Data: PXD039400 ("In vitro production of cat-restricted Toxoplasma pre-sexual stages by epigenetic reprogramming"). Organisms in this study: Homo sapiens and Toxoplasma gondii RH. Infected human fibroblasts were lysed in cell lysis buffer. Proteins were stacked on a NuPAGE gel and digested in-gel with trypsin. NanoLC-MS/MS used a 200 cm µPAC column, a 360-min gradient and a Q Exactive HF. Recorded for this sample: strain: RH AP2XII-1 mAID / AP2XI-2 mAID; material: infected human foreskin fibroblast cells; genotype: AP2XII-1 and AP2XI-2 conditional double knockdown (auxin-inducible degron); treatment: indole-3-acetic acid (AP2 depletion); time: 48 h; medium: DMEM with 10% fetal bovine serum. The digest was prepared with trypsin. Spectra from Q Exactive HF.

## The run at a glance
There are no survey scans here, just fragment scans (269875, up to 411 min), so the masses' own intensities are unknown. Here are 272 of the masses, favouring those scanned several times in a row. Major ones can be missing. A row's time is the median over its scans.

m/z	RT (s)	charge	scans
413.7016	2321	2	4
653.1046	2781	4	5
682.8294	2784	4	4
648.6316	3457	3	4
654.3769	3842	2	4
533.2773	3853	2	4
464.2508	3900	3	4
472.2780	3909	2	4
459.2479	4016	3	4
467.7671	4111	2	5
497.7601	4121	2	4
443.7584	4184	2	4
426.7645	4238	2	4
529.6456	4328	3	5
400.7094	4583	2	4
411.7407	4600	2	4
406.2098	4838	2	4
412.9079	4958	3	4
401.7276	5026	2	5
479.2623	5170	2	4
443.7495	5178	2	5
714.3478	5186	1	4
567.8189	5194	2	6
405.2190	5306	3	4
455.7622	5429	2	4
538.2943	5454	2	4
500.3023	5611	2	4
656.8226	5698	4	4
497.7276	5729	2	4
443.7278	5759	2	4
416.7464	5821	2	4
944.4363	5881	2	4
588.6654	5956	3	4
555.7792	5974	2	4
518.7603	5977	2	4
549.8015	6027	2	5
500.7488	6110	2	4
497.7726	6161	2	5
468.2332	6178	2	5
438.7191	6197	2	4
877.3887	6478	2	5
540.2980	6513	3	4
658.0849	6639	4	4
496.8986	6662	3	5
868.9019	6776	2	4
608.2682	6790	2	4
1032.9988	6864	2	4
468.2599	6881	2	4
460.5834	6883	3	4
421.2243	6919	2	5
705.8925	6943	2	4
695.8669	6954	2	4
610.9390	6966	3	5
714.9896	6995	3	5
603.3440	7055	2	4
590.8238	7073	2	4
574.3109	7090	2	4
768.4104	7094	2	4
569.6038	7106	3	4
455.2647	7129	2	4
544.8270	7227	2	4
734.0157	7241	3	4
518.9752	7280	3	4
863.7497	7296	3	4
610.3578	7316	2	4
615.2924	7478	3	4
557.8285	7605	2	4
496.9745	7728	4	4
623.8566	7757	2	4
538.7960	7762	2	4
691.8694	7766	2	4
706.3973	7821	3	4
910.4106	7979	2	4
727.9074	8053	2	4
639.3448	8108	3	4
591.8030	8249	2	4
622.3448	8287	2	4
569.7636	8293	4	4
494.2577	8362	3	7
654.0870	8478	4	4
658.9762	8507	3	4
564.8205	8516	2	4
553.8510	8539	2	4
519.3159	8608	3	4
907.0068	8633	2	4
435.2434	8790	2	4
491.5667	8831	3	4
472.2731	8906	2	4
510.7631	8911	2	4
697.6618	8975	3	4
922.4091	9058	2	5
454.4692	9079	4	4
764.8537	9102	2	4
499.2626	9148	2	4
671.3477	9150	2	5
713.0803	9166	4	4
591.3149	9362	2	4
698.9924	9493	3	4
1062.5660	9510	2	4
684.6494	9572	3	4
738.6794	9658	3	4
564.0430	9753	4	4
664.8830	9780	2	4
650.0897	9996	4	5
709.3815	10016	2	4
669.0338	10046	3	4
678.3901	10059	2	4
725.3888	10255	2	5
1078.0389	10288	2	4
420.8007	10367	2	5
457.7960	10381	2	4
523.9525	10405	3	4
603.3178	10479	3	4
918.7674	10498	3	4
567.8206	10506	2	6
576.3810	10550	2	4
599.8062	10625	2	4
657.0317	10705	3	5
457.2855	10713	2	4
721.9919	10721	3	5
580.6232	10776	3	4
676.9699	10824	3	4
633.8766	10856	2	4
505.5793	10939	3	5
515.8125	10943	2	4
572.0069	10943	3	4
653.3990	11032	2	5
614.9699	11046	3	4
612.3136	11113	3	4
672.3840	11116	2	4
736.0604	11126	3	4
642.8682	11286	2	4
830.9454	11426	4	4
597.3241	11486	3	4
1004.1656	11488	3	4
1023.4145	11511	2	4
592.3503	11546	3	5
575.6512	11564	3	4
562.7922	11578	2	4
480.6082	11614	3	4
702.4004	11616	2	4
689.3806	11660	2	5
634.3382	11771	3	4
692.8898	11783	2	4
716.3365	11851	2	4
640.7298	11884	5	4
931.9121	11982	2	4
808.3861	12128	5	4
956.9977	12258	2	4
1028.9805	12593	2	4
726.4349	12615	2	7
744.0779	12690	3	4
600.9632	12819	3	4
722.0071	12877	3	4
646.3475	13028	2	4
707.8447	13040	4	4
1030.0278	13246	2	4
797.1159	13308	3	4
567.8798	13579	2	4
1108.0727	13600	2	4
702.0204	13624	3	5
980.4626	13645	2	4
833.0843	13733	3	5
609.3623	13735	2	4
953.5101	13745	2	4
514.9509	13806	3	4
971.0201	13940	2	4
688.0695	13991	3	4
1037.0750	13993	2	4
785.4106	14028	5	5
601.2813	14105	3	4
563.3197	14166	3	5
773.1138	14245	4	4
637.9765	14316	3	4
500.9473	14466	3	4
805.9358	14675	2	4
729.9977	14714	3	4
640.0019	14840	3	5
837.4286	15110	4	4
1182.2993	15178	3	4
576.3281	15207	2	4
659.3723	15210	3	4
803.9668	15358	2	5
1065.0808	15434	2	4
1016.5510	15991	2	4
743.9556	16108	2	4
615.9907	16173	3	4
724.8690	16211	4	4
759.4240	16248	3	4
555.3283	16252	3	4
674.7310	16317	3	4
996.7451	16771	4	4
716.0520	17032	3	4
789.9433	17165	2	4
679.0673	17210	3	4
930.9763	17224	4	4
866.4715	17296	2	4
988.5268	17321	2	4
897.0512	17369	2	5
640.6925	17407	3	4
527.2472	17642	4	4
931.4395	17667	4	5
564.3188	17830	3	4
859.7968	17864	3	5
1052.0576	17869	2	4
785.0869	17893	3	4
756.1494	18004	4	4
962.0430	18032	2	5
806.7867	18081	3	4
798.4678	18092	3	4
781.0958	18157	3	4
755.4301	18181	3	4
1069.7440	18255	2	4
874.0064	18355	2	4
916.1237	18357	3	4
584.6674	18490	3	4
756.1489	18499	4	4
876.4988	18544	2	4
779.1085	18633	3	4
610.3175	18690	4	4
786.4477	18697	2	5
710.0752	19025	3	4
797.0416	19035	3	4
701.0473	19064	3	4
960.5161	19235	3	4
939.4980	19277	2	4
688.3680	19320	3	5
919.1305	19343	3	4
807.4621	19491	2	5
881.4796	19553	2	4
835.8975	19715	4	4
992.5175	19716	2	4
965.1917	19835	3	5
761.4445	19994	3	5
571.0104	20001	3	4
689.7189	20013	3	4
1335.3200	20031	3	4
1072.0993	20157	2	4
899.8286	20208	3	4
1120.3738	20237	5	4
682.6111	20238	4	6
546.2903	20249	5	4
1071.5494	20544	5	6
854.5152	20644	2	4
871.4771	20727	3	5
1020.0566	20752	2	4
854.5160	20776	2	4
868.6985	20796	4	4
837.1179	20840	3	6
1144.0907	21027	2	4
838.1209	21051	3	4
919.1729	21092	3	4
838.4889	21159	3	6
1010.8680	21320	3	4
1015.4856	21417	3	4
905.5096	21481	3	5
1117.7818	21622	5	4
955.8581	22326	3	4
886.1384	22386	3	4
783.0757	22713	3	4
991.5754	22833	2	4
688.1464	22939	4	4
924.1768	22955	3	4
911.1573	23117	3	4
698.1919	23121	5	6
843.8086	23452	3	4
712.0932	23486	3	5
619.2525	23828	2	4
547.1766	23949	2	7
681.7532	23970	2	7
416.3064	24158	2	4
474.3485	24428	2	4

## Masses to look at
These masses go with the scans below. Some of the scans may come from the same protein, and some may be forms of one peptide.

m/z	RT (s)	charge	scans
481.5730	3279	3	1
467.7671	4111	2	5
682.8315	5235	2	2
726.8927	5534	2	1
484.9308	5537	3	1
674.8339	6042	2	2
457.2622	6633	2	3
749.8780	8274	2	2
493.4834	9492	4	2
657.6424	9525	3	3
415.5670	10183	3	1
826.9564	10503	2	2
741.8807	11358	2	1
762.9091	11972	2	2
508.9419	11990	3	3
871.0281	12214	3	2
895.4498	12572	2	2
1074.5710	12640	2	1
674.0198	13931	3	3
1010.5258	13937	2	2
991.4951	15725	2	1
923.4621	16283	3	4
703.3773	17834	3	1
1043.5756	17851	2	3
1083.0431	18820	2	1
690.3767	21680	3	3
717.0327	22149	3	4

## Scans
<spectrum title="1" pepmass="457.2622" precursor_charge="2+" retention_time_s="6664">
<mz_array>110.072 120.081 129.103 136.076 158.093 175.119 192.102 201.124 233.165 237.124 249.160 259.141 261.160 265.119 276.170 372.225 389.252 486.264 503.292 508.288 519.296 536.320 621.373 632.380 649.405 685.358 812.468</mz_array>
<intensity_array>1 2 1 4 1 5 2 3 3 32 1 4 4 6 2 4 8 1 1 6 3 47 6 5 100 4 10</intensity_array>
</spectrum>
First choice: TYLFLTR (0.99)
Source protein: glycine--tRNA ligase (BN1205_077460, B9QBW5, Toxoplasma gondii)
Explained peaks:
  120.081 Imm-F
  136.076 Imm-Y
  158.093 y1-17
  175.119 y1
  233.165 internal-LF-28
  237.124 a2
  259.141 y2-17
  261.160 internal-LF
  265.119 b2
  276.170 y2
  372.225 y3-17
  389.252 y3
  519.296 y4-17
  536.320 y4
  632.380 y5-17
  649.405 y5
  812.468 y6

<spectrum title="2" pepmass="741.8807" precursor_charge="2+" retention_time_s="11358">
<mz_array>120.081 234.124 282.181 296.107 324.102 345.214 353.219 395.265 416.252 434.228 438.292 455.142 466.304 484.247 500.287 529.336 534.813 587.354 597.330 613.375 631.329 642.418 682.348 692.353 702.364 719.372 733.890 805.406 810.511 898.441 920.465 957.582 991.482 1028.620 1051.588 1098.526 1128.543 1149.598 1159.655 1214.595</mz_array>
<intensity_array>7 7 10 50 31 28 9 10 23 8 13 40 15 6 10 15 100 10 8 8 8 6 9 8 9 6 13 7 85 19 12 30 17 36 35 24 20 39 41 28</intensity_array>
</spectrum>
First choice: C(+57.02)YMAFPAIIAPTK (0.99)
Source protein: glycine--tRNA ligase (BN1205_077460, B9QBW5, Toxoplasma gondii)
Explained peaks:
  120.081 Imm-F
  282.181 internal-PAI
  296.107 a2
  324.102 b2
  345.214 y3
  395.265 internal-PAII
  416.252 y4
  455.142 b3
  466.304 internal-PAIIA
  529.336 y5
  642.418 y6
  810.511 y8
  957.582 y9
  1028.620 y10
  1159.655 y11

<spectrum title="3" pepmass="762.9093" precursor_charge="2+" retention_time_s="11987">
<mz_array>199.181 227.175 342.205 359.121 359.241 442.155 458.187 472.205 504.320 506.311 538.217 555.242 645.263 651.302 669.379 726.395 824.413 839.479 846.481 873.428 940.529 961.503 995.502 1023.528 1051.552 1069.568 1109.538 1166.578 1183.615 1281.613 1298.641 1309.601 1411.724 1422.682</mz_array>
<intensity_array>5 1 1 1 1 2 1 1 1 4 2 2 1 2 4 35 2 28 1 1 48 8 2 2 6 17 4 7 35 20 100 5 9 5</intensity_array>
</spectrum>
First choice: IIDNETLGYFLAR (0.99)
Source protein: glycine--tRNA ligase (BN1205_077460, B9QBW5, Toxoplasma gondii)
Explained peaks:
  199.181 a2
  227.175 b2
  342.205 b3
  359.121 internal-DNE
  359.241 y3
  472.205 internal-IDNE
  506.311 y4
  669.379 y5
  726.395 y6
  839.479 y7
  940.529 y8
  1051.552 y9-18
  1069.568 y9
  1166.578 b10
  1183.615 y10
  1281.613 y11-17
  1298.641 y11
  1411.724 y12

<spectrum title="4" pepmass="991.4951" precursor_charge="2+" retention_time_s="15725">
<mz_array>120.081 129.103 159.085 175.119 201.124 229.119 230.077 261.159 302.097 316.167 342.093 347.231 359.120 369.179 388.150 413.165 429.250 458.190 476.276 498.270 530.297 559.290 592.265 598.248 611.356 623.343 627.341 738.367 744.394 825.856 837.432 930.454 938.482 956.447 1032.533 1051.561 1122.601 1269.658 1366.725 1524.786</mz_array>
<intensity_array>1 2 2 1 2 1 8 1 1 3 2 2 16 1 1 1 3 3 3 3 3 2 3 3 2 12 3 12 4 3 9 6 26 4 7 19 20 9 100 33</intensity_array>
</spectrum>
First choice: NDEVGTPFAITVDFESLK (0.99)
Source protein: glycine--tRNA ligase (BN1205_077460, B9QBW5, Toxoplasma gondii)
Explained peaks:
  120.081 Imm-F
  129.103 y1-18
  201.124 internal-TV
  229.119 internal-EV
  230.077 b2
  316.167 internal-PFA
  342.093 b3-17
  347.231 y3
  359.120 b3
  429.250 internal-PFAI
  458.190 b4
  476.276 y4
  530.297 internal-PFAIT
  598.248 b6-18
  623.343 y5
  738.367 y6
  837.432 y7
  938.482 y8
  1051.561 y9
  1122.601 y10
  1269.658 y11
  1366.725 y12
  1524.786 y14

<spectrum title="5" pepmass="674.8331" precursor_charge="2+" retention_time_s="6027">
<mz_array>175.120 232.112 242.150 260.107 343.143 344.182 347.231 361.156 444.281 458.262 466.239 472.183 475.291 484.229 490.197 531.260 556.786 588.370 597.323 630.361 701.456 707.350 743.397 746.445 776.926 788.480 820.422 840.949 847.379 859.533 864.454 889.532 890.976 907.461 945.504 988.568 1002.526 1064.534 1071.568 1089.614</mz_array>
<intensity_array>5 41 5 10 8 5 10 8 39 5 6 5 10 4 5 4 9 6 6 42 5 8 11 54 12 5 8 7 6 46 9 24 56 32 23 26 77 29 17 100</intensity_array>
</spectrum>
First choice: MSQGSLDWPTVK (0.90)
Source protein: glycine--tRNA ligase (BN1205_077460, B9QBW5, Toxoplasma gondii)
Explained peaks:
  347.231 y3
  444.281 y4
  556.786 y10-18^2
  630.361 y5
  945.504 y8
  1002.526 y9
Further peaks fit a co-eluting peptide: C(+57.02)VTEIASLQLSK, charge 2, m/z 674.86; its peaks: b2 260.107, b3 361.156, y4 475.291, b4 490.197, y5 588.370, y7 746.445, y9 988.568, y10 1089.614

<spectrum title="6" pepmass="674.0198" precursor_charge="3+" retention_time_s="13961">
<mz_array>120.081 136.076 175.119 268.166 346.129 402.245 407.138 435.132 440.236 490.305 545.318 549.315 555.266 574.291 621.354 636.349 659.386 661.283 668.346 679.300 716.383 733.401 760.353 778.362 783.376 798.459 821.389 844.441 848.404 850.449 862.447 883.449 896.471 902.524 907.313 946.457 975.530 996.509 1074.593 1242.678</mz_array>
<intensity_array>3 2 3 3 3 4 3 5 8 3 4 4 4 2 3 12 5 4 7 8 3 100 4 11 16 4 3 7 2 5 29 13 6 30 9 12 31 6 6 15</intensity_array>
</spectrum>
First choice: VSEESFVPAVIEPSFGIGR (0.99)
Source protein: glycine--tRNA ligase (BN1205_077460, B9QBW5, Toxoplasma gondii)
Explained peaks:
  120.081 Imm-F
  175.119 y1
  268.166 internal-VPA
  402.245 y4
  549.315 y5
  636.349 y6
  661.283 b6-18
  668.346 p-17^3
  679.300 b6
  716.383 y7-17
  733.401 y7
  760.353 b7-18
  778.362 b7
  844.441 y8-18
  862.447 y8
  946.457 b9
  975.530 y9
  1074.593 y10
  1242.678 y12

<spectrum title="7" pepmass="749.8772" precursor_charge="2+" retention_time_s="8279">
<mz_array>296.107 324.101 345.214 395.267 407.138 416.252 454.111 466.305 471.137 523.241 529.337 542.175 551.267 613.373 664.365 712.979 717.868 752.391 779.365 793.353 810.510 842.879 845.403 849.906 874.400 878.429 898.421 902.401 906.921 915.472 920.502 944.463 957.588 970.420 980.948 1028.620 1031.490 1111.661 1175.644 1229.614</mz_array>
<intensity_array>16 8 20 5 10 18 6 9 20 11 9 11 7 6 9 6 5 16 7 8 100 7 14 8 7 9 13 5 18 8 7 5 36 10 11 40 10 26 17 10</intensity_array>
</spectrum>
Relative to scan 2, the neutral mass is about 15.99 Da heavier. Shared peaks include scan 2's b2, y3, y4, y5, y8, y9 and y10. Shifted by that mass: that scan's b3 to 471.137, y11 to 1175.644.
First choice: C(+57.02)YM(+15.99)AFPAIIAPTK (0.99)
Source protein: glycine--tRNA ligase (BN1205_077460, B9QBW5, Toxoplasma gondii)
Explained peaks:
  296.107 a2
  324.101 b2
  345.214 y3
  395.267 internal-PAII
  407.138 b3-64
  416.252 y4
  466.305 internal-PAIIA
  471.137 b3
  529.337 y5
  542.175 b4
  810.510 y8
  957.588 y9
  970.420 b8
  1028.620 y10
  1111.661 y11-64
  1175.644 y11

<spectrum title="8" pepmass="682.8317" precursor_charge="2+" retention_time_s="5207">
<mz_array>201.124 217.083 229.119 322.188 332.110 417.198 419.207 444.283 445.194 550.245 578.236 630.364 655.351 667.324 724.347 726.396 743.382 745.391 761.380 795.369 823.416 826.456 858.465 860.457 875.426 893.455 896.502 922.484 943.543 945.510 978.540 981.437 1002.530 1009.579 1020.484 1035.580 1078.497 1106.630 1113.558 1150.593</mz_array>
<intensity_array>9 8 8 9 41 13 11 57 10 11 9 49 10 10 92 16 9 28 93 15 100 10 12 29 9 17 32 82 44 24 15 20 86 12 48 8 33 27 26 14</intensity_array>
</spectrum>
Relative to scan 5, the neutral mass is about 16.00 Da heavier. Recurring here: that scan's y4, y5, y8 and y9.
First choice: M(+15.99)SQGSLDWPTVK (0.99)
Source protein: glycine--tRNA ligase (BN1205_077460, B9QBW5, Toxoplasma gondii)
Explained peaks:
  444.283 y4
  630.364 y5
  745.391 y6
  945.510 y8
  1002.530 y9
  1113.558 y10-17

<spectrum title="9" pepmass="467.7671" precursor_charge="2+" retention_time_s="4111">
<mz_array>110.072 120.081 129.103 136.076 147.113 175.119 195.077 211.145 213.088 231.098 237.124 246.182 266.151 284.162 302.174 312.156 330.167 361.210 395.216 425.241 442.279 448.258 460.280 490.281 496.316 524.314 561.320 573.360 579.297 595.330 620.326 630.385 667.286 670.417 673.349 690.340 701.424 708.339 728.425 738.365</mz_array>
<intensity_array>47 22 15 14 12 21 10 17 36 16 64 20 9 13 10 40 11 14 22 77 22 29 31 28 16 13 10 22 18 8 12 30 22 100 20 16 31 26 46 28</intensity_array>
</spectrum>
First choice: TYPLVDVK (0.99)
Source protein: glycine--tRNA ligase (BN1205_077460, B9QBW5, Toxoplasma gondii)
Explained peaks:
  129.103 y1-18
  136.076 Imm-Y
  147.113 y1
  237.124 a2
  246.182 y2
  361.210 y3
  425.241 internal-PLVD
  460.280 y4
  573.360 y5
  670.417 y6

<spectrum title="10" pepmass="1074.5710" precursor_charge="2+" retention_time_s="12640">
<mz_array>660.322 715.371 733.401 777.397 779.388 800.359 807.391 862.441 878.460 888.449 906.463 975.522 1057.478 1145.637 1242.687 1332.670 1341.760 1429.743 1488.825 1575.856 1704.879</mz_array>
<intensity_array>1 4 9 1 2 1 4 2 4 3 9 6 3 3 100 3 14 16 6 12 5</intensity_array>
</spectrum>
Relative to scan 6, this peptide measures about 128.09 Da heavier. The peaks in common include that scan's y7, y8, y9 and y12. Shifted by that mass: that scan's b6 to 807.391 (b7 here), b7 to 906.463 (b8 here).
First choice: KVSEESFVPAVIEPSFGIGR (0.90)
Source protein: glycine--tRNA ligase (BN1205_077460, B9QBW5, Toxoplasma gondii)
Explained peaks:
  660.322 b6
  733.401 y7
  807.391 b7
  862.441 y8
  878.460 a8
  888.449 b8-18
  906.463 b8
  975.522 y9
  1145.637 y11
  1242.687 y12
  1341.760 y13
  1488.825 y14
  1575.856 y15
  1704.879 y16

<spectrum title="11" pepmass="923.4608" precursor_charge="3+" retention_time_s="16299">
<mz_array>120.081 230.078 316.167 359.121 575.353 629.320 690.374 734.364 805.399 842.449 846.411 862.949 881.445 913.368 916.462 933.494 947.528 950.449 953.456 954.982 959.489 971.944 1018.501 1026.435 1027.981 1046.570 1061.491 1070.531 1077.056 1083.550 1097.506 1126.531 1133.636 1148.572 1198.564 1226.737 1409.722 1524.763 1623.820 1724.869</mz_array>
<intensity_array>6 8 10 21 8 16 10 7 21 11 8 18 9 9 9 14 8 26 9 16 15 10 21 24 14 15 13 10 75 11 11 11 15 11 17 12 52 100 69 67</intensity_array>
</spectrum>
Compared with scan 4, the neutral mass is about 786.38 Da heavier. The peaks in common include scan 4's b2 and b3. Moved by the same mass: that scan's y3 to 1133.636 (y10 here), y5 to 1409.722 (y12 here), y6 to 1524.763 (y13 here), y7 to 1623.820 (y14 here), y8 to 1724.869 (y15 here).
First choice: NDEVGTPFAITVDFESLKDDTVTVR (0.99)
Source protein: glycine--tRNA ligase (BN1205_077460, B9QBW5, Toxoplasma gondii)
Explained peaks:
  120.081 Imm-F
  230.078 b2
  316.167 internal-PFA
  359.121 b3
  575.353 y5
  690.374 y6
  805.399 y7
  862.949 y15^2
  916.462 y8-17
  933.494 y8
  954.982 y17^2
  1046.570 y9
  1077.056 y19^2
  1097.506 b20^2
  1133.636 y10
  1409.722 y12
  1524.763 y13
  1623.820 y14
  1724.869 y15

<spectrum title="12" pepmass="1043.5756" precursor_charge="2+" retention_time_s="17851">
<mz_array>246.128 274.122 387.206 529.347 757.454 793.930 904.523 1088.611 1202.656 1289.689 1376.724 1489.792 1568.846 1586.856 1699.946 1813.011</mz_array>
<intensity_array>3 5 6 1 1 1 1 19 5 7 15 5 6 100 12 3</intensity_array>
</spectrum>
First choice: C(+57.02)IILPISSNPSFVELLQR (0.99)
Source protein: glycine--tRNA ligase (BN1205_077460, B9QBW5, Toxoplasma gondii)
Explained peaks:
  246.128 a2
  274.122 b2
  387.206 b3
  529.347 y4
  757.454 y6
  793.930 y14^2
  904.523 y7
  1088.611 y9
  1202.656 y10
  1289.689 y11
  1376.724 y12
  1489.792 y13
  1568.846 y14-18
  1586.856 y14
  1699.946 y15
  1813.011 y16

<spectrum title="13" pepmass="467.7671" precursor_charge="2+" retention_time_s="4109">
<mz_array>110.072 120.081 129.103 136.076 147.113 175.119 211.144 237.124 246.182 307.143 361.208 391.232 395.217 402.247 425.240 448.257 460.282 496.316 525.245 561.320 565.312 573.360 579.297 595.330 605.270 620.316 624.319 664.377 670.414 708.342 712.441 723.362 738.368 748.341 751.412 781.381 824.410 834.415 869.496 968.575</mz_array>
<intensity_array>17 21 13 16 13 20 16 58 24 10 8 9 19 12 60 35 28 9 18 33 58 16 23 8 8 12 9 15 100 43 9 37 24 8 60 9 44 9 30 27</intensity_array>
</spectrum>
Same precursor as scan 9 and at about the same time. Recurring here: that scan's y1, y2, y3, y4, y5 and y6.
First choice: TYPLVDVK (0.99)
Source protein: glycine--tRNA ligase (BN1205_077460, B9QBW5, Toxoplasma gondii)
Explained peaks:
  129.103 y1-18
  136.076 Imm-Y
  147.113 y1
  237.124 a2
  246.182 y2
  361.208 y3
  425.240 internal-PLVD
  460.282 y4
  573.360 y5
  670.414 y6

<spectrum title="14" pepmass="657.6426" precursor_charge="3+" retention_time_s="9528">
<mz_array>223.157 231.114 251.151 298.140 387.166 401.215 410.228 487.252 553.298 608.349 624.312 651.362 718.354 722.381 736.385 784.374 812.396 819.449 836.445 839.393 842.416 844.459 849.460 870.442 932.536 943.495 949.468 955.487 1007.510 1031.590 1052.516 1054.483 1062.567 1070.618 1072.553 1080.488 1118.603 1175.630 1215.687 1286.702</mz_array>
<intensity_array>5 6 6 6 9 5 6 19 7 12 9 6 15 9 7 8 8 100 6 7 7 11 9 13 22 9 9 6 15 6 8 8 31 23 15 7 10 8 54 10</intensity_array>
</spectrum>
First choice: EFQMGEIEHFVHPDQK (0.90)
Source protein: glycine--tRNA ligase (BN1205_077460, B9QBW5, Toxoplasma gondii)
Explained peaks:
  387.166 b3-18
  487.252 y4
  624.312 y5
  718.354 y12^2
  839.393 y14-17^2
  870.442 y7
  1007.510 y8

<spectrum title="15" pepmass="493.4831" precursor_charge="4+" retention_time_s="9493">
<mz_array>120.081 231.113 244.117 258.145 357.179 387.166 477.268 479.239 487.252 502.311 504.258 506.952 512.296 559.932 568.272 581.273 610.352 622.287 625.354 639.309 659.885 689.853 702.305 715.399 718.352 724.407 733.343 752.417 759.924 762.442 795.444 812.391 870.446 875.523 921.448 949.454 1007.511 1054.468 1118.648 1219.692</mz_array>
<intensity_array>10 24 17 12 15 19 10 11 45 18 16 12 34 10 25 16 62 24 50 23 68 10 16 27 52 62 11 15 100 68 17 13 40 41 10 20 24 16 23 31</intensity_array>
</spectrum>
Same neutral mass as scan 14, in a different charge state. The peaks in common include scan 14's y4, y7, y8 and y12^2.
First choice: EFQMGEIEHFVHPDQK (0.90)
Source protein: glycine--tRNA ligase (BN1205_077460, B9QBW5, Toxoplasma gondii)
Explained peaks:
  120.081 Imm-F
  258.145 y2-17
  387.166 b3-18
  479.239 y12^3
  487.252 y4
  504.258 y8^2
  689.853 y11^2
  718.352 y12^2
  870.446 y7
  921.448 y15^2
  1007.511 y8

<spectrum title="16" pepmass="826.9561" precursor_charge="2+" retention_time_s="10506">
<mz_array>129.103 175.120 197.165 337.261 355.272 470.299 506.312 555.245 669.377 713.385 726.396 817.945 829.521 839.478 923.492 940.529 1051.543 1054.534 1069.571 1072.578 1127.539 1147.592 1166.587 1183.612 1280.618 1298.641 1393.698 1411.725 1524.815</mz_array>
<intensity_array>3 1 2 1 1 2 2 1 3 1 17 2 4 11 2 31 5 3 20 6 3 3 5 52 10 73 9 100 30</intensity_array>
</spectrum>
Relative to scan 3, the neutral mass is about 128.09 Da heavier. Shared peaks include that scan's y5, y6, y7, y8, y9, y10, y11 and y12. Moved by the same mass: scan 3's b2 to 355.272 (b3 here), b3 to 470.299 (b4 here).
First choice: KIIDNETLGYFLAR (0.99)
Source protein: glycine--tRNA ligase (BN1205_077460, B9QBW5, Toxoplasma gondii)
Explained peaks:
  175.120 y1
  337.261 b3-18
  355.272 b3
  470.299 b4
  506.312 y4
  669.377 y5
  713.385 b6
  726.396 y6
  817.945 p-18^2
  839.478 y7
  940.529 y8
  1069.571 y9
  1166.587 y10-17
  1183.612 y10
  1298.641 y11
  1411.725 y12
  1524.815 y13

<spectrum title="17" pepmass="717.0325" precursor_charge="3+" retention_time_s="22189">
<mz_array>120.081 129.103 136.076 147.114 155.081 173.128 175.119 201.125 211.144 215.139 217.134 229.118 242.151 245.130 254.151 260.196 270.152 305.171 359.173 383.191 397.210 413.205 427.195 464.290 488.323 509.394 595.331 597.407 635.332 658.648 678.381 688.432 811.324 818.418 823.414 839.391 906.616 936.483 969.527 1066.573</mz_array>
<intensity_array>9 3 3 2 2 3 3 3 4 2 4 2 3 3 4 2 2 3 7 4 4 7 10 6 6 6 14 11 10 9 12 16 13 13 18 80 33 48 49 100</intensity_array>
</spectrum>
First choice: SPAGNPLSDPFPFNLMFGLK (0.90)
Source protein: glycine--tRNA ligase (BN1205_077460, B9QBW5, Toxoplasma gondii)
Explained peaks:
  120.081 Imm-F
  129.103 y1-18
  147.114 y1
  173.128 internal-LS-28
  201.125 internal-LS
  211.144 internal-PL
  217.134 internal-PF-28
  245.130 internal-PF
  260.196 y2
  359.173 internal-PFN
  413.205 internal-PLSD
  427.195 b5
  464.290 y4
  595.331 y5
  839.391 b9
  969.527 y8
  1066.573 y9

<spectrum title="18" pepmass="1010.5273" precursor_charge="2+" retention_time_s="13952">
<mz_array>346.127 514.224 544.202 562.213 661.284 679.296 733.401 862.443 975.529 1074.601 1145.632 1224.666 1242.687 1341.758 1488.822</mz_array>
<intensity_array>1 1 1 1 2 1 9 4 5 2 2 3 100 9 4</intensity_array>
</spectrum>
Same neutral mass as scan 6, at another charge and at about the same time. Shared peaks include scan 6's b6, y7, y8, y9, y10 and y12.
First choice: VSEESFVPAVIEPSFGIGR (0.90)
Source protein: glycine--tRNA ligase (BN1205_077460, B9QBW5, Toxoplasma gondii)
Explained peaks:
  346.127 internal-SEE
  661.284 b6-18
  679.296 b6
  733.401 y7
  862.443 y8
  975.529 y9
  1074.601 y10
  1145.632 y11
  1224.666 y12-18
  1242.687 y12
  1341.758 y13
  1488.822 y14

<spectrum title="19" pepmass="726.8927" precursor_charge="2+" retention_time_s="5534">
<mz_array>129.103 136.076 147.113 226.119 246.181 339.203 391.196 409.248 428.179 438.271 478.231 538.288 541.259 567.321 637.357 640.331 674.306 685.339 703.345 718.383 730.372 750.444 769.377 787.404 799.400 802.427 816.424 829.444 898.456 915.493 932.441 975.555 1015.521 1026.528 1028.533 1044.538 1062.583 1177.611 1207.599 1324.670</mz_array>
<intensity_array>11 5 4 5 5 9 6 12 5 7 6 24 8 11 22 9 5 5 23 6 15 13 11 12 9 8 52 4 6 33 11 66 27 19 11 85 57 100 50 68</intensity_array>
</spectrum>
First choice: KFDSPQIVEYVK (0.99)
Source protein: glycine--tRNA ligase (BN1205_077460, B9QBW5, Toxoplasma gondii)
Explained peaks:
  129.103 y1-18
  136.076 Imm-Y
  147.113 y1
  226.119 internal-PQ
  246.181 y2
  339.203 internal-PQI
  391.196 b3
  409.248 y3
  428.179 internal-DSPQ
  438.271 internal-PQIV
  478.231 b4
  538.288 y4
  637.357 y5
  685.339 b6-18
  703.345 b6
  718.383 p-17^2
  750.444 y6
  799.400 b7-17
  816.424 b7
  915.493 b8
  975.555 y8
  1026.528 b9-18
  1044.538 b9
  1062.583 y9
  1177.611 y10
  1207.599 b10
  1324.670 y11

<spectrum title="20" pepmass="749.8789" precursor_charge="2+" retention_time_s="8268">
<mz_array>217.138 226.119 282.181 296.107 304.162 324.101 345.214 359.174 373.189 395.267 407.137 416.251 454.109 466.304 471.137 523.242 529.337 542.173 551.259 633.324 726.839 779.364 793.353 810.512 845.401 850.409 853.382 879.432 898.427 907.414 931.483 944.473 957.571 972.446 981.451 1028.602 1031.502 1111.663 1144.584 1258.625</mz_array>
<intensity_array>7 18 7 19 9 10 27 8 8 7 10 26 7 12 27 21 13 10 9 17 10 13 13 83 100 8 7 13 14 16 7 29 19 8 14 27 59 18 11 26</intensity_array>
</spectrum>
Same precursor as scan 7 and at about the same time. The peaks in common include scan 7's b3, b4, y3, y4, y5, y8, y9 and y10.
First choice: C(+57.02)YM(+15.99)AFPAIIAPTK (0.99)
Source protein: glycine--tRNA ligase (BN1205_077460, B9QBW5, Toxoplasma gondii)
Explained peaks:
  282.181 internal-PAI
  296.107 a2
  324.101 b2
  345.214 y3
  395.267 internal-PAII
  407.137 b3-64
  416.251 y4
  466.304 internal-PAIIA
  471.137 b3
  529.337 y5
  542.173 b4
  810.512 y8
  957.571 y9
  1028.602 y10

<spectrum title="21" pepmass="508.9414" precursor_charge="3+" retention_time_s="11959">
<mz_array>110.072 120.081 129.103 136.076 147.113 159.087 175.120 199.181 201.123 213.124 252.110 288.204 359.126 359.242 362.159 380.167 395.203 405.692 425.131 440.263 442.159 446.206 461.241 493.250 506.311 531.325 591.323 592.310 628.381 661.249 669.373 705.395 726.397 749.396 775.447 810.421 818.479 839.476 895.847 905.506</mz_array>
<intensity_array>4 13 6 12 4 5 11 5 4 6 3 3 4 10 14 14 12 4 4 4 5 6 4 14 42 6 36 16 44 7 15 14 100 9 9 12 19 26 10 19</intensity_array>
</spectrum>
The same neutral mass as scan 3, at another charge and at about the same time. Recurring here: scan 3's y3, y4, y5, y6 and y7.
First choice: IIDNETLGYFLAR (0.99)
Source protein: glycine--tRNA ligase (BN1205_077460, B9QBW5, Toxoplasma gondii)
Explained peaks:
  120.081 Imm-F
  136.076 Imm-Y
  175.120 y1
  199.181 a2
  359.242 y3
  506.311 y4
  592.310 y10^2
  669.373 y5
  726.397 y6
  839.476 y7

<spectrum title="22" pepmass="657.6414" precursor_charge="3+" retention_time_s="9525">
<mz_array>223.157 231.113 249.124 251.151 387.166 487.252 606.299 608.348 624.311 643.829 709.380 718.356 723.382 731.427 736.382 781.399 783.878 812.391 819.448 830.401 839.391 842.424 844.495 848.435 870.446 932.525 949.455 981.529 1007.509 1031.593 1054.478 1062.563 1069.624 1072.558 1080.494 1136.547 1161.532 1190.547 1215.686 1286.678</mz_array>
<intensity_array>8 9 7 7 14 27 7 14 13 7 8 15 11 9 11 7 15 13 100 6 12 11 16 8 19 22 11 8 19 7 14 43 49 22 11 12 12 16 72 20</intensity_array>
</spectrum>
Same neutral mass as scan 15, at another charge. Shared peaks include scan 15's y4, y7, y8 and y12^2.
First choice: EFQMGEIEHFVHPDQK (0.99)
Source protein: glycine--tRNA ligase (BN1205_077460, B9QBW5, Toxoplasma gondii)
Explained peaks:
  249.124 a2
  387.166 b3-18
  487.252 y4
  606.299 y5-18
  624.311 y5
  718.356 y12^2
  723.382 y6
  783.878 y13^2
  839.391 y14-17^2
  870.446 y7
  1007.509 y8
  1136.547 y9

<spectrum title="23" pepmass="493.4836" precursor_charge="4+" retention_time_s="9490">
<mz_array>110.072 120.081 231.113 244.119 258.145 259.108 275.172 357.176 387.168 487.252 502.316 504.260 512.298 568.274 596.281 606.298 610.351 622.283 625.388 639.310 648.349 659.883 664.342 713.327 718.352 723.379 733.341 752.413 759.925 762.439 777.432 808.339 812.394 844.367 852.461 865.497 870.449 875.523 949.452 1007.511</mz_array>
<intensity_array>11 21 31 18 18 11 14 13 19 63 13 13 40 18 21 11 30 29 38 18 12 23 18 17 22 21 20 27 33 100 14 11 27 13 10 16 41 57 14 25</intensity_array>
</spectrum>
Same neutral mass as scan 14, in a different charge state. Shared peaks include scan 14's y4, y7, y8 and y12^2.
First choice: EFQMGEIEHFVHPDQK (0.90)
Source protein: glycine--tRNA ligase (BN1205_077460, B9QBW5, Toxoplasma gondii)
Explained peaks:
  110.072 Imm-H
  120.081 Imm-F
  258.145 y2-17
  259.108 b2-18
  275.172 y2
  387.168 b3-18
  487.252 y4
  504.260 y8^2
  606.298 y5-18
  718.352 y12^2
  723.379 y6
  870.449 y7
  1007.511 y8

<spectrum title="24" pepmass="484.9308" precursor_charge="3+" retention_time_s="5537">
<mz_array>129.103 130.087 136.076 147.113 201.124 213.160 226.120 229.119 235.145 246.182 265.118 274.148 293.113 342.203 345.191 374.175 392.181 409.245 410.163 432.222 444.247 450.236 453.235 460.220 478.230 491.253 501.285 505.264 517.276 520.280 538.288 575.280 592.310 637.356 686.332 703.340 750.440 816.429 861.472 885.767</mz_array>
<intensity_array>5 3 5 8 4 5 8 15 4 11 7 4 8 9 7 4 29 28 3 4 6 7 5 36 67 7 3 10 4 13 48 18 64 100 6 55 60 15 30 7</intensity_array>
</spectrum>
The same neutral mass as scan 19, in a different charge state and at about the same time. Shared peaks include scan 19's b6, b7, y1, y2, y3, y4, y5 and y6.
First choice: KFDSPQIVEYVK (0.99)
Source protein: glycine--tRNA ligase (BN1205_077460, B9QBW5, Toxoplasma gondii)
Explained peaks:
  129.103 y1-18
  130.087 y1-17
  136.076 Imm-Y
  147.113 y1
  201.124 internal-VE-28
  213.160 internal-IV
  226.120 internal-PQ
  229.119 internal-VE
  246.182 y2
  265.118 internal-EY-28
  293.113 internal-EY
  342.203 internal-IVE
  374.175 b3-17
  392.181 internal-VEY
  409.245 y3
  450.236 a4
  460.220 b4-18
  478.230 b4
  491.253 internal-VEYV
  505.264 internal-IVEY
  520.280 y4-18
  538.288 y4
  575.280 b5
  637.356 y5
  703.340 b6
  750.440 y6
  816.429 b7
  861.472 y7-17

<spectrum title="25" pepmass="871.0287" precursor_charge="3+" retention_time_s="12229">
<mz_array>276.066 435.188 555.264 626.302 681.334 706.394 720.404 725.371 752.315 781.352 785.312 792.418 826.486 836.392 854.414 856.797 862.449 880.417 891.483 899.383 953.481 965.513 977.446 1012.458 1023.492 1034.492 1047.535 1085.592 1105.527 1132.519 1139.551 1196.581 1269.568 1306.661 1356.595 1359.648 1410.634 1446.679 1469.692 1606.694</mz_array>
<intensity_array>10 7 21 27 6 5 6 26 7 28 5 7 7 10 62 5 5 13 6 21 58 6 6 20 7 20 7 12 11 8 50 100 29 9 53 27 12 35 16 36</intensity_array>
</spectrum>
First choice: DC(+57.02)WDAEVEC(+57.02)SYGWVEVAGHADR (0.99)
Source protein: glycine--tRNA ligase (BN1205_077460, B9QBW5, Toxoplasma gondii)
Explained peaks:
  276.066 b2
  555.264 y5
  626.302 y6
  725.371 y7
  854.414 y8
  953.481 y9
  1196.581 y11
  1359.648 y12
  1446.679 y13

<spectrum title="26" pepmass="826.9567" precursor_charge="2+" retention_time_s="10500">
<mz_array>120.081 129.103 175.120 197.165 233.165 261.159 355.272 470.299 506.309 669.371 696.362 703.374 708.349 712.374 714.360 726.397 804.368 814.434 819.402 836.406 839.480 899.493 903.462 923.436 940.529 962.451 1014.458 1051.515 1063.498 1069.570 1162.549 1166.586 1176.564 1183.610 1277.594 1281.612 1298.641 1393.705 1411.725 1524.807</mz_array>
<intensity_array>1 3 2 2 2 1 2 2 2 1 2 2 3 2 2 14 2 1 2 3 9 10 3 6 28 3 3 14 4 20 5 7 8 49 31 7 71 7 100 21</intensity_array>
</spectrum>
The same precursor as scan 16 and at about the same time. The peaks in common include scan 16's y6, y7, y8, y9, y10, y11, y12 and y13.
First choice: KIIDNETLGYFLAR (0.99)
Source protein: glycine--tRNA ligase (BN1205_077460, B9QBW5, Toxoplasma gondii)
Explained peaks:
  120.081 Imm-F
  175.120 y1
  233.165 internal-FL-28
  261.159 internal-FL
  355.272 b3
  470.299 b4
  506.309 y4
  669.371 y5
  696.362 b6-17
  726.397 y6
  814.434 b7
  839.480 y7
  940.529 y8
  1069.570 y9
  1166.586 y10-17
  1183.610 y10
  1281.612 y11-17
  1298.641 y11
  1393.705 y12-18
  1411.725 y12
  1524.807 y13

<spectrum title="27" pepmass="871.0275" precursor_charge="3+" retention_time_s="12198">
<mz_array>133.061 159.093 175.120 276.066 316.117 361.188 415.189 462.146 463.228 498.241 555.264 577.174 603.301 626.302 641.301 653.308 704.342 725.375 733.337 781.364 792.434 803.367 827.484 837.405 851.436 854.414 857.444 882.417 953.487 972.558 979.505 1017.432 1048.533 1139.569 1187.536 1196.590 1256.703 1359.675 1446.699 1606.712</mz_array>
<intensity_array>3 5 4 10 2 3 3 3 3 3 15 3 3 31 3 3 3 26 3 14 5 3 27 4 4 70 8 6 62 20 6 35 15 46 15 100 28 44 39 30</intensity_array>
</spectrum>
The same precursor as scan 25. Shared peaks include that scan's b2, y5, y6, y7, y8, y9, y11 and y13.
First choice: DC(+57.02)WDAEVEC(+57.02)SYGWVEVAGHADR (0.99)
Source protein: glycine--tRNA ligase (BN1205_077460, B9QBW5, Toxoplasma gondii)
Explained peaks:
  159.093 Imm-W
  175.120 y1
  276.066 b2
  316.117 internal-DAE
  361.188 y3
  462.146 b3
  498.241 y4
  555.264 y5
  577.174 b4
  626.302 y6
  725.375 y7
  854.414 y8
  953.487 y9
  1139.569 y10
  1196.590 y11
  1446.699 y13
  1606.712 y14

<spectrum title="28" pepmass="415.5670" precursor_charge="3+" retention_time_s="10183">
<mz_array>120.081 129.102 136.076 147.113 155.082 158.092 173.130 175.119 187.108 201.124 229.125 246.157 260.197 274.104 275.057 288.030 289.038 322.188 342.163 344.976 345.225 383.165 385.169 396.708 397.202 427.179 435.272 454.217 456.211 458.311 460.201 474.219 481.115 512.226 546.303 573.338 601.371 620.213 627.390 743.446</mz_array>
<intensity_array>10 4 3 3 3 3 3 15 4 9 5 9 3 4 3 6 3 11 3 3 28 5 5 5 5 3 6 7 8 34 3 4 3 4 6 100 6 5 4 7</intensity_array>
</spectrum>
First choice: VSLSDAVDLVAR (0.99)
Source protein: glycine--tRNA ligase (BN1205_077460, B9QBW5, Toxoplasma gondii)
Explained peaks:
  158.092 y1-17
  173.130 internal-SL-28
  175.119 y1
  187.108 b2
  201.124 internal-SL
  246.157 y2
  274.104 internal-SDA
  345.225 y3
  458.311 y4
  573.338 y5
  743.446 y7

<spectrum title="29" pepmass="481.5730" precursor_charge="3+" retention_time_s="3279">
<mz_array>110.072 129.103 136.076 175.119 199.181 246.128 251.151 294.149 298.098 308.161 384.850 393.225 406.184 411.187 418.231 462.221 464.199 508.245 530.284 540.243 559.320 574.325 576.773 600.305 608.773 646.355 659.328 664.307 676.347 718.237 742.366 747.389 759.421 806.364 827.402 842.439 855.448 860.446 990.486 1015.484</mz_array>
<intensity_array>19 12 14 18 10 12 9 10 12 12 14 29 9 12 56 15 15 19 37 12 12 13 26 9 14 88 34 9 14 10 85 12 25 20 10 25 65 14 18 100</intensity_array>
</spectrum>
First choice: ILHC(+57.02)IM(+15.99)EHAFR (0.99)
Source protein: glycine--tRNA ligase (BN1205_077460, B9QBW5, Toxoplasma gondii)
Explained peaks:
  110.072 Imm-H
  175.119 y1
  199.181 a2
  393.225 y3
  406.184 y9^3
  508.245 y8-64^2
  530.284 y4
  540.243 y8^2
  576.773 y9-64^2
  608.773 y9^2
  659.328 y5
  742.366 y6-64
  806.364 y6
  855.448 y7-64
  1015.484 y8-64

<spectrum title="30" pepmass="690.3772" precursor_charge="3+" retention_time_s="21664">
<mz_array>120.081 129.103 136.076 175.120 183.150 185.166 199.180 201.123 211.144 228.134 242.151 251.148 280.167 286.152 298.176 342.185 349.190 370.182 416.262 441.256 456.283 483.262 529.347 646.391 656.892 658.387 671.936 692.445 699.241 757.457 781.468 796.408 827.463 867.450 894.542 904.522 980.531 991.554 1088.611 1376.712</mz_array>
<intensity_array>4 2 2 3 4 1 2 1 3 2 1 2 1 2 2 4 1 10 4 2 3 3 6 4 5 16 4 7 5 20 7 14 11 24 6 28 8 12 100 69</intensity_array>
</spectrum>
Relative to scan 12, the neutral mass is about 17.03 Da lighter. Recurring here: that scan's y4, y6, y7, y9 and y12. Shifted by that mass: that scan's b3 to 370.182.
First choice: C(+39.99)IILPISSNPSFVELLQR (0.70) / something unlisted (0.30)
Source protein: glycine--tRNA ligase (BN1205_077460, B9QBW5, Toxoplasma gondii), if the peptide is right
Explained peaks:
  120.081 Imm-F
  175.120 y1
  183.150 internal-LP-28
  201.123 internal-IS
  211.144 internal-LP
  242.151 internal-LQ
  280.167 internal-PIS-18
  286.152 y2-17
  298.176 internal-PIS
  342.185 a3
  370.182 b3
  416.262 y3
  483.262 b4
  529.347 y4
  658.387 y5
  757.457 y6
  867.450 b8
  904.522 y7
  991.554 y8
  1088.611 y9
  1376.712 y12

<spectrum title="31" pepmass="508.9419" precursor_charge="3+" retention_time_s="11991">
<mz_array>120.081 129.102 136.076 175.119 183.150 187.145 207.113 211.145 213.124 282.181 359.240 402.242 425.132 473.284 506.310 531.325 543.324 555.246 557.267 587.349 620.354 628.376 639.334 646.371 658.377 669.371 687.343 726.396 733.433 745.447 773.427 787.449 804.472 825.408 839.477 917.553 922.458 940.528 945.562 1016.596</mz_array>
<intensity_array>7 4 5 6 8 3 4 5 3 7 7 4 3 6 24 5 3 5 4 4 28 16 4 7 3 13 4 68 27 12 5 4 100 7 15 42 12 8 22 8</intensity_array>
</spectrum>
The same neutral mass as scan 3, at another charge and at about the same time. Shared peaks include scan 3's y3, y4, y5, y6, y7 and y8.
First choice: IIDNETLGYFLAR (0.99)
Source protein: glycine--tRNA ligase (BN1205_077460, B9QBW5, Toxoplasma gondii)
Explained peaks:
  120.081 Imm-F
  136.076 Imm-Y
  175.119 y1
  359.240 y3
  506.310 y4
  669.371 y5
  726.396 y6
  839.477 y7
  940.528 y8

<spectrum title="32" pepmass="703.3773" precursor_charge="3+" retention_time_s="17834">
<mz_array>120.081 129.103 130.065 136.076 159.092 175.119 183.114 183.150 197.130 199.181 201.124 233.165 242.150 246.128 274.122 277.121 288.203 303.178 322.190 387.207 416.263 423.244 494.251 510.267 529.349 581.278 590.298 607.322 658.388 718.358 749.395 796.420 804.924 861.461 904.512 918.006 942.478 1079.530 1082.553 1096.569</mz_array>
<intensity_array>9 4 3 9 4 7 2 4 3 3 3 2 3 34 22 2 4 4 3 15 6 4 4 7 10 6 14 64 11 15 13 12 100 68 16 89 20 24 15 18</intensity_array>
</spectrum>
First choice: no confident match

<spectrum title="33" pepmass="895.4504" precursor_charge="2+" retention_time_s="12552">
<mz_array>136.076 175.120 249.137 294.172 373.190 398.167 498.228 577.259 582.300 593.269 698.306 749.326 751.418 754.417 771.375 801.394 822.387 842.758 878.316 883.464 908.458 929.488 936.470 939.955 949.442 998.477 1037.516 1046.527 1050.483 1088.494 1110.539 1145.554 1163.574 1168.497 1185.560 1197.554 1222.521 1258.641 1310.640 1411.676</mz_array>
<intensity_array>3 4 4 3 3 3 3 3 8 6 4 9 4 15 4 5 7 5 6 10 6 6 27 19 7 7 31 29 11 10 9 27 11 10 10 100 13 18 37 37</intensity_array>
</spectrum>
First choice: YTLTLC(+57.02)TGEVFEISR at M+1 (0.90)
Source protein: glycine--tRNA ligase (BN1205_077460, B9QBW5, Toxoplasma gondii)
Explained peaks:
  136.076 Imm-Y
  175.120 y1
  936.470 y8
  1037.516 y9
  1197.554 y10
  1310.640 y11
  1411.676 y12

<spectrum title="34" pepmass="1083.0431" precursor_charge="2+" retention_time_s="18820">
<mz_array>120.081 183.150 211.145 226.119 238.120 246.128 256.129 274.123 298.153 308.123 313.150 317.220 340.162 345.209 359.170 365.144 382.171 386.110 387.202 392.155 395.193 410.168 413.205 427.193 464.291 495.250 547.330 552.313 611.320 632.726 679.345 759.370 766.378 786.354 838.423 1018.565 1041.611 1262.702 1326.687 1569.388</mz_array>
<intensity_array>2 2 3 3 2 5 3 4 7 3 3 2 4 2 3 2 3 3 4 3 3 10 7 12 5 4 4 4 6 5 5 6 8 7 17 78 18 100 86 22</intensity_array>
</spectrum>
Against scan 17, this peptide measures about 16.00 Da heavier. Shared peaks include that scan's b5 and y4. Shifted by that mass: that scan's y5 to 611.320.
First choice: SPAGNPLSDPFPFNLM(+15.99)FGLK (0.90)
Source protein: glycine--tRNA ligase (BN1205_077460, B9QBW5, Toxoplasma gondii)
Explained peaks:
  120.081 Imm-F
  226.119 internal-PAG
  238.120 b3-18
  256.129 b3
  313.150 b4
  317.220 y3
  340.162 internal-PAGN
  359.170 internal-PFN
  410.168 b5-17
  413.205 internal-PLSD
  427.193 b5
  464.291 y4
  611.320 y5
  1018.565 y9-64
  1326.687 y11

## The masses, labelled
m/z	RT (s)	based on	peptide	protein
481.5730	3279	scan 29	ILHC(+57.02)IM(+15.99)EHAFR	glycine--tRNA ligase (B9QBW5)
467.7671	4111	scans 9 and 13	TYPLVDVK	glycine--tRNA ligase (B9QBW5)
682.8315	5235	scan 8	M(+15.99)SQGSLDWPTVK	glycine--tRNA ligase (B9QBW5)
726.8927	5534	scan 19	KFDSPQIVEYVK	glycine--tRNA ligase (B9QBW5)
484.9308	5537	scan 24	KFDSPQIVEYVK	glycine--tRNA ligase (B9QBW5)
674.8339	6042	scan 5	MSQGSLDWPTVK	glycine--tRNA ligase (B9QBW5)
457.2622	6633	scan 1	TYLFLTR	glycine--tRNA ligase (B9QBW5)
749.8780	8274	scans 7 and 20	C(+57.02)YM(+15.99)AFPAIIAPTK	glycine--tRNA ligase (B9QBW5)
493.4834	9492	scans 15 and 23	EFQMGEIEHFVHPDQK	glycine--tRNA ligase (B9QBW5)
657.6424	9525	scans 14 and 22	EFQMGEIEHFVHPDQK	glycine--tRNA ligase (B9QBW5)
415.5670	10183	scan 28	VSLSDAVDLVAR	glycine--tRNA ligase (B9QBW5)
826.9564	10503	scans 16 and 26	KIIDNETLGYFLAR	glycine--tRNA ligase (B9QBW5)
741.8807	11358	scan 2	C(+57.02)YMAFPAIIAPTK	glycine--tRNA ligase (B9QBW5)
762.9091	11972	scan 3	IIDNETLGYFLAR	glycine--tRNA ligase (B9QBW5)
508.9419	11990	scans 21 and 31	IIDNETLGYFLAR	glycine--tRNA ligase (B9QBW5)
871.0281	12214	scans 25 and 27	DC(+57.02)WDAEVEC(+57.02)SYGWVEVAGHADR	glycine--tRNA ligase (B9QBW5)
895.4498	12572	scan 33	YTLTLC(+57.02)TGEVFEISR at M+1	glycine--tRNA ligase (B9QBW5)
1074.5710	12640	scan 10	KVSEESFVPAVIEPSFGIGR	glycine--tRNA ligase (B9QBW5)
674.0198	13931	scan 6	VSEESFVPAVIEPSFGIGR	glycine--tRNA ligase (B9QBW5)
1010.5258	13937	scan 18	VSEESFVPAVIEPSFGIGR	glycine--tRNA ligase (B9QBW5)
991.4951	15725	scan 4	NDEVGTPFAITVDFESLK	glycine--tRNA ligase (B9QBW5)
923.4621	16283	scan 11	NDEVGTPFAITVDFESLKDDTVTVR	glycine--tRNA ligase (B9QBW5)
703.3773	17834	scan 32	unknown	-
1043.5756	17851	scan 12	C(+57.02)IILPISSNPSFVELLQR	glycine--tRNA ligase (B9QBW5)
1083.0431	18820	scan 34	SPAGNPLSDPFPFNLM(+15.99)FGLK	glycine--tRNA ligase (B9QBW5)
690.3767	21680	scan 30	C(+39.99)IILPISSNPSFVELLQR (uncertain)	glycine--tRNA ligase (B9QBW5), if the peptide is right
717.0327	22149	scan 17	SPAGNPLSDPFPFNLMFGLK	glycine--tRNA ligase (B9QBW5)

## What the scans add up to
- Scans 1, 2, 3, 4, 5, 6, 7, 8, 9, 10, 11, 12, 13, 14, 15, 16, 17, 18, 19, 20, 21, 22, 23, 24, 25, 26, 27, 28, 29, 31, 33 and 34: 18 peptides of glycine--tRNA ligase (BN1205_077460, B9QBW5, Toxoplasma gondii). These scans cover residues 281-300, 383-398, 438-458, 482-503, 524-535, 579-593, 604-634, 645-675, 703-727, 737-760 and 762-769 of its 771 residues. Scan 30 may belong here too.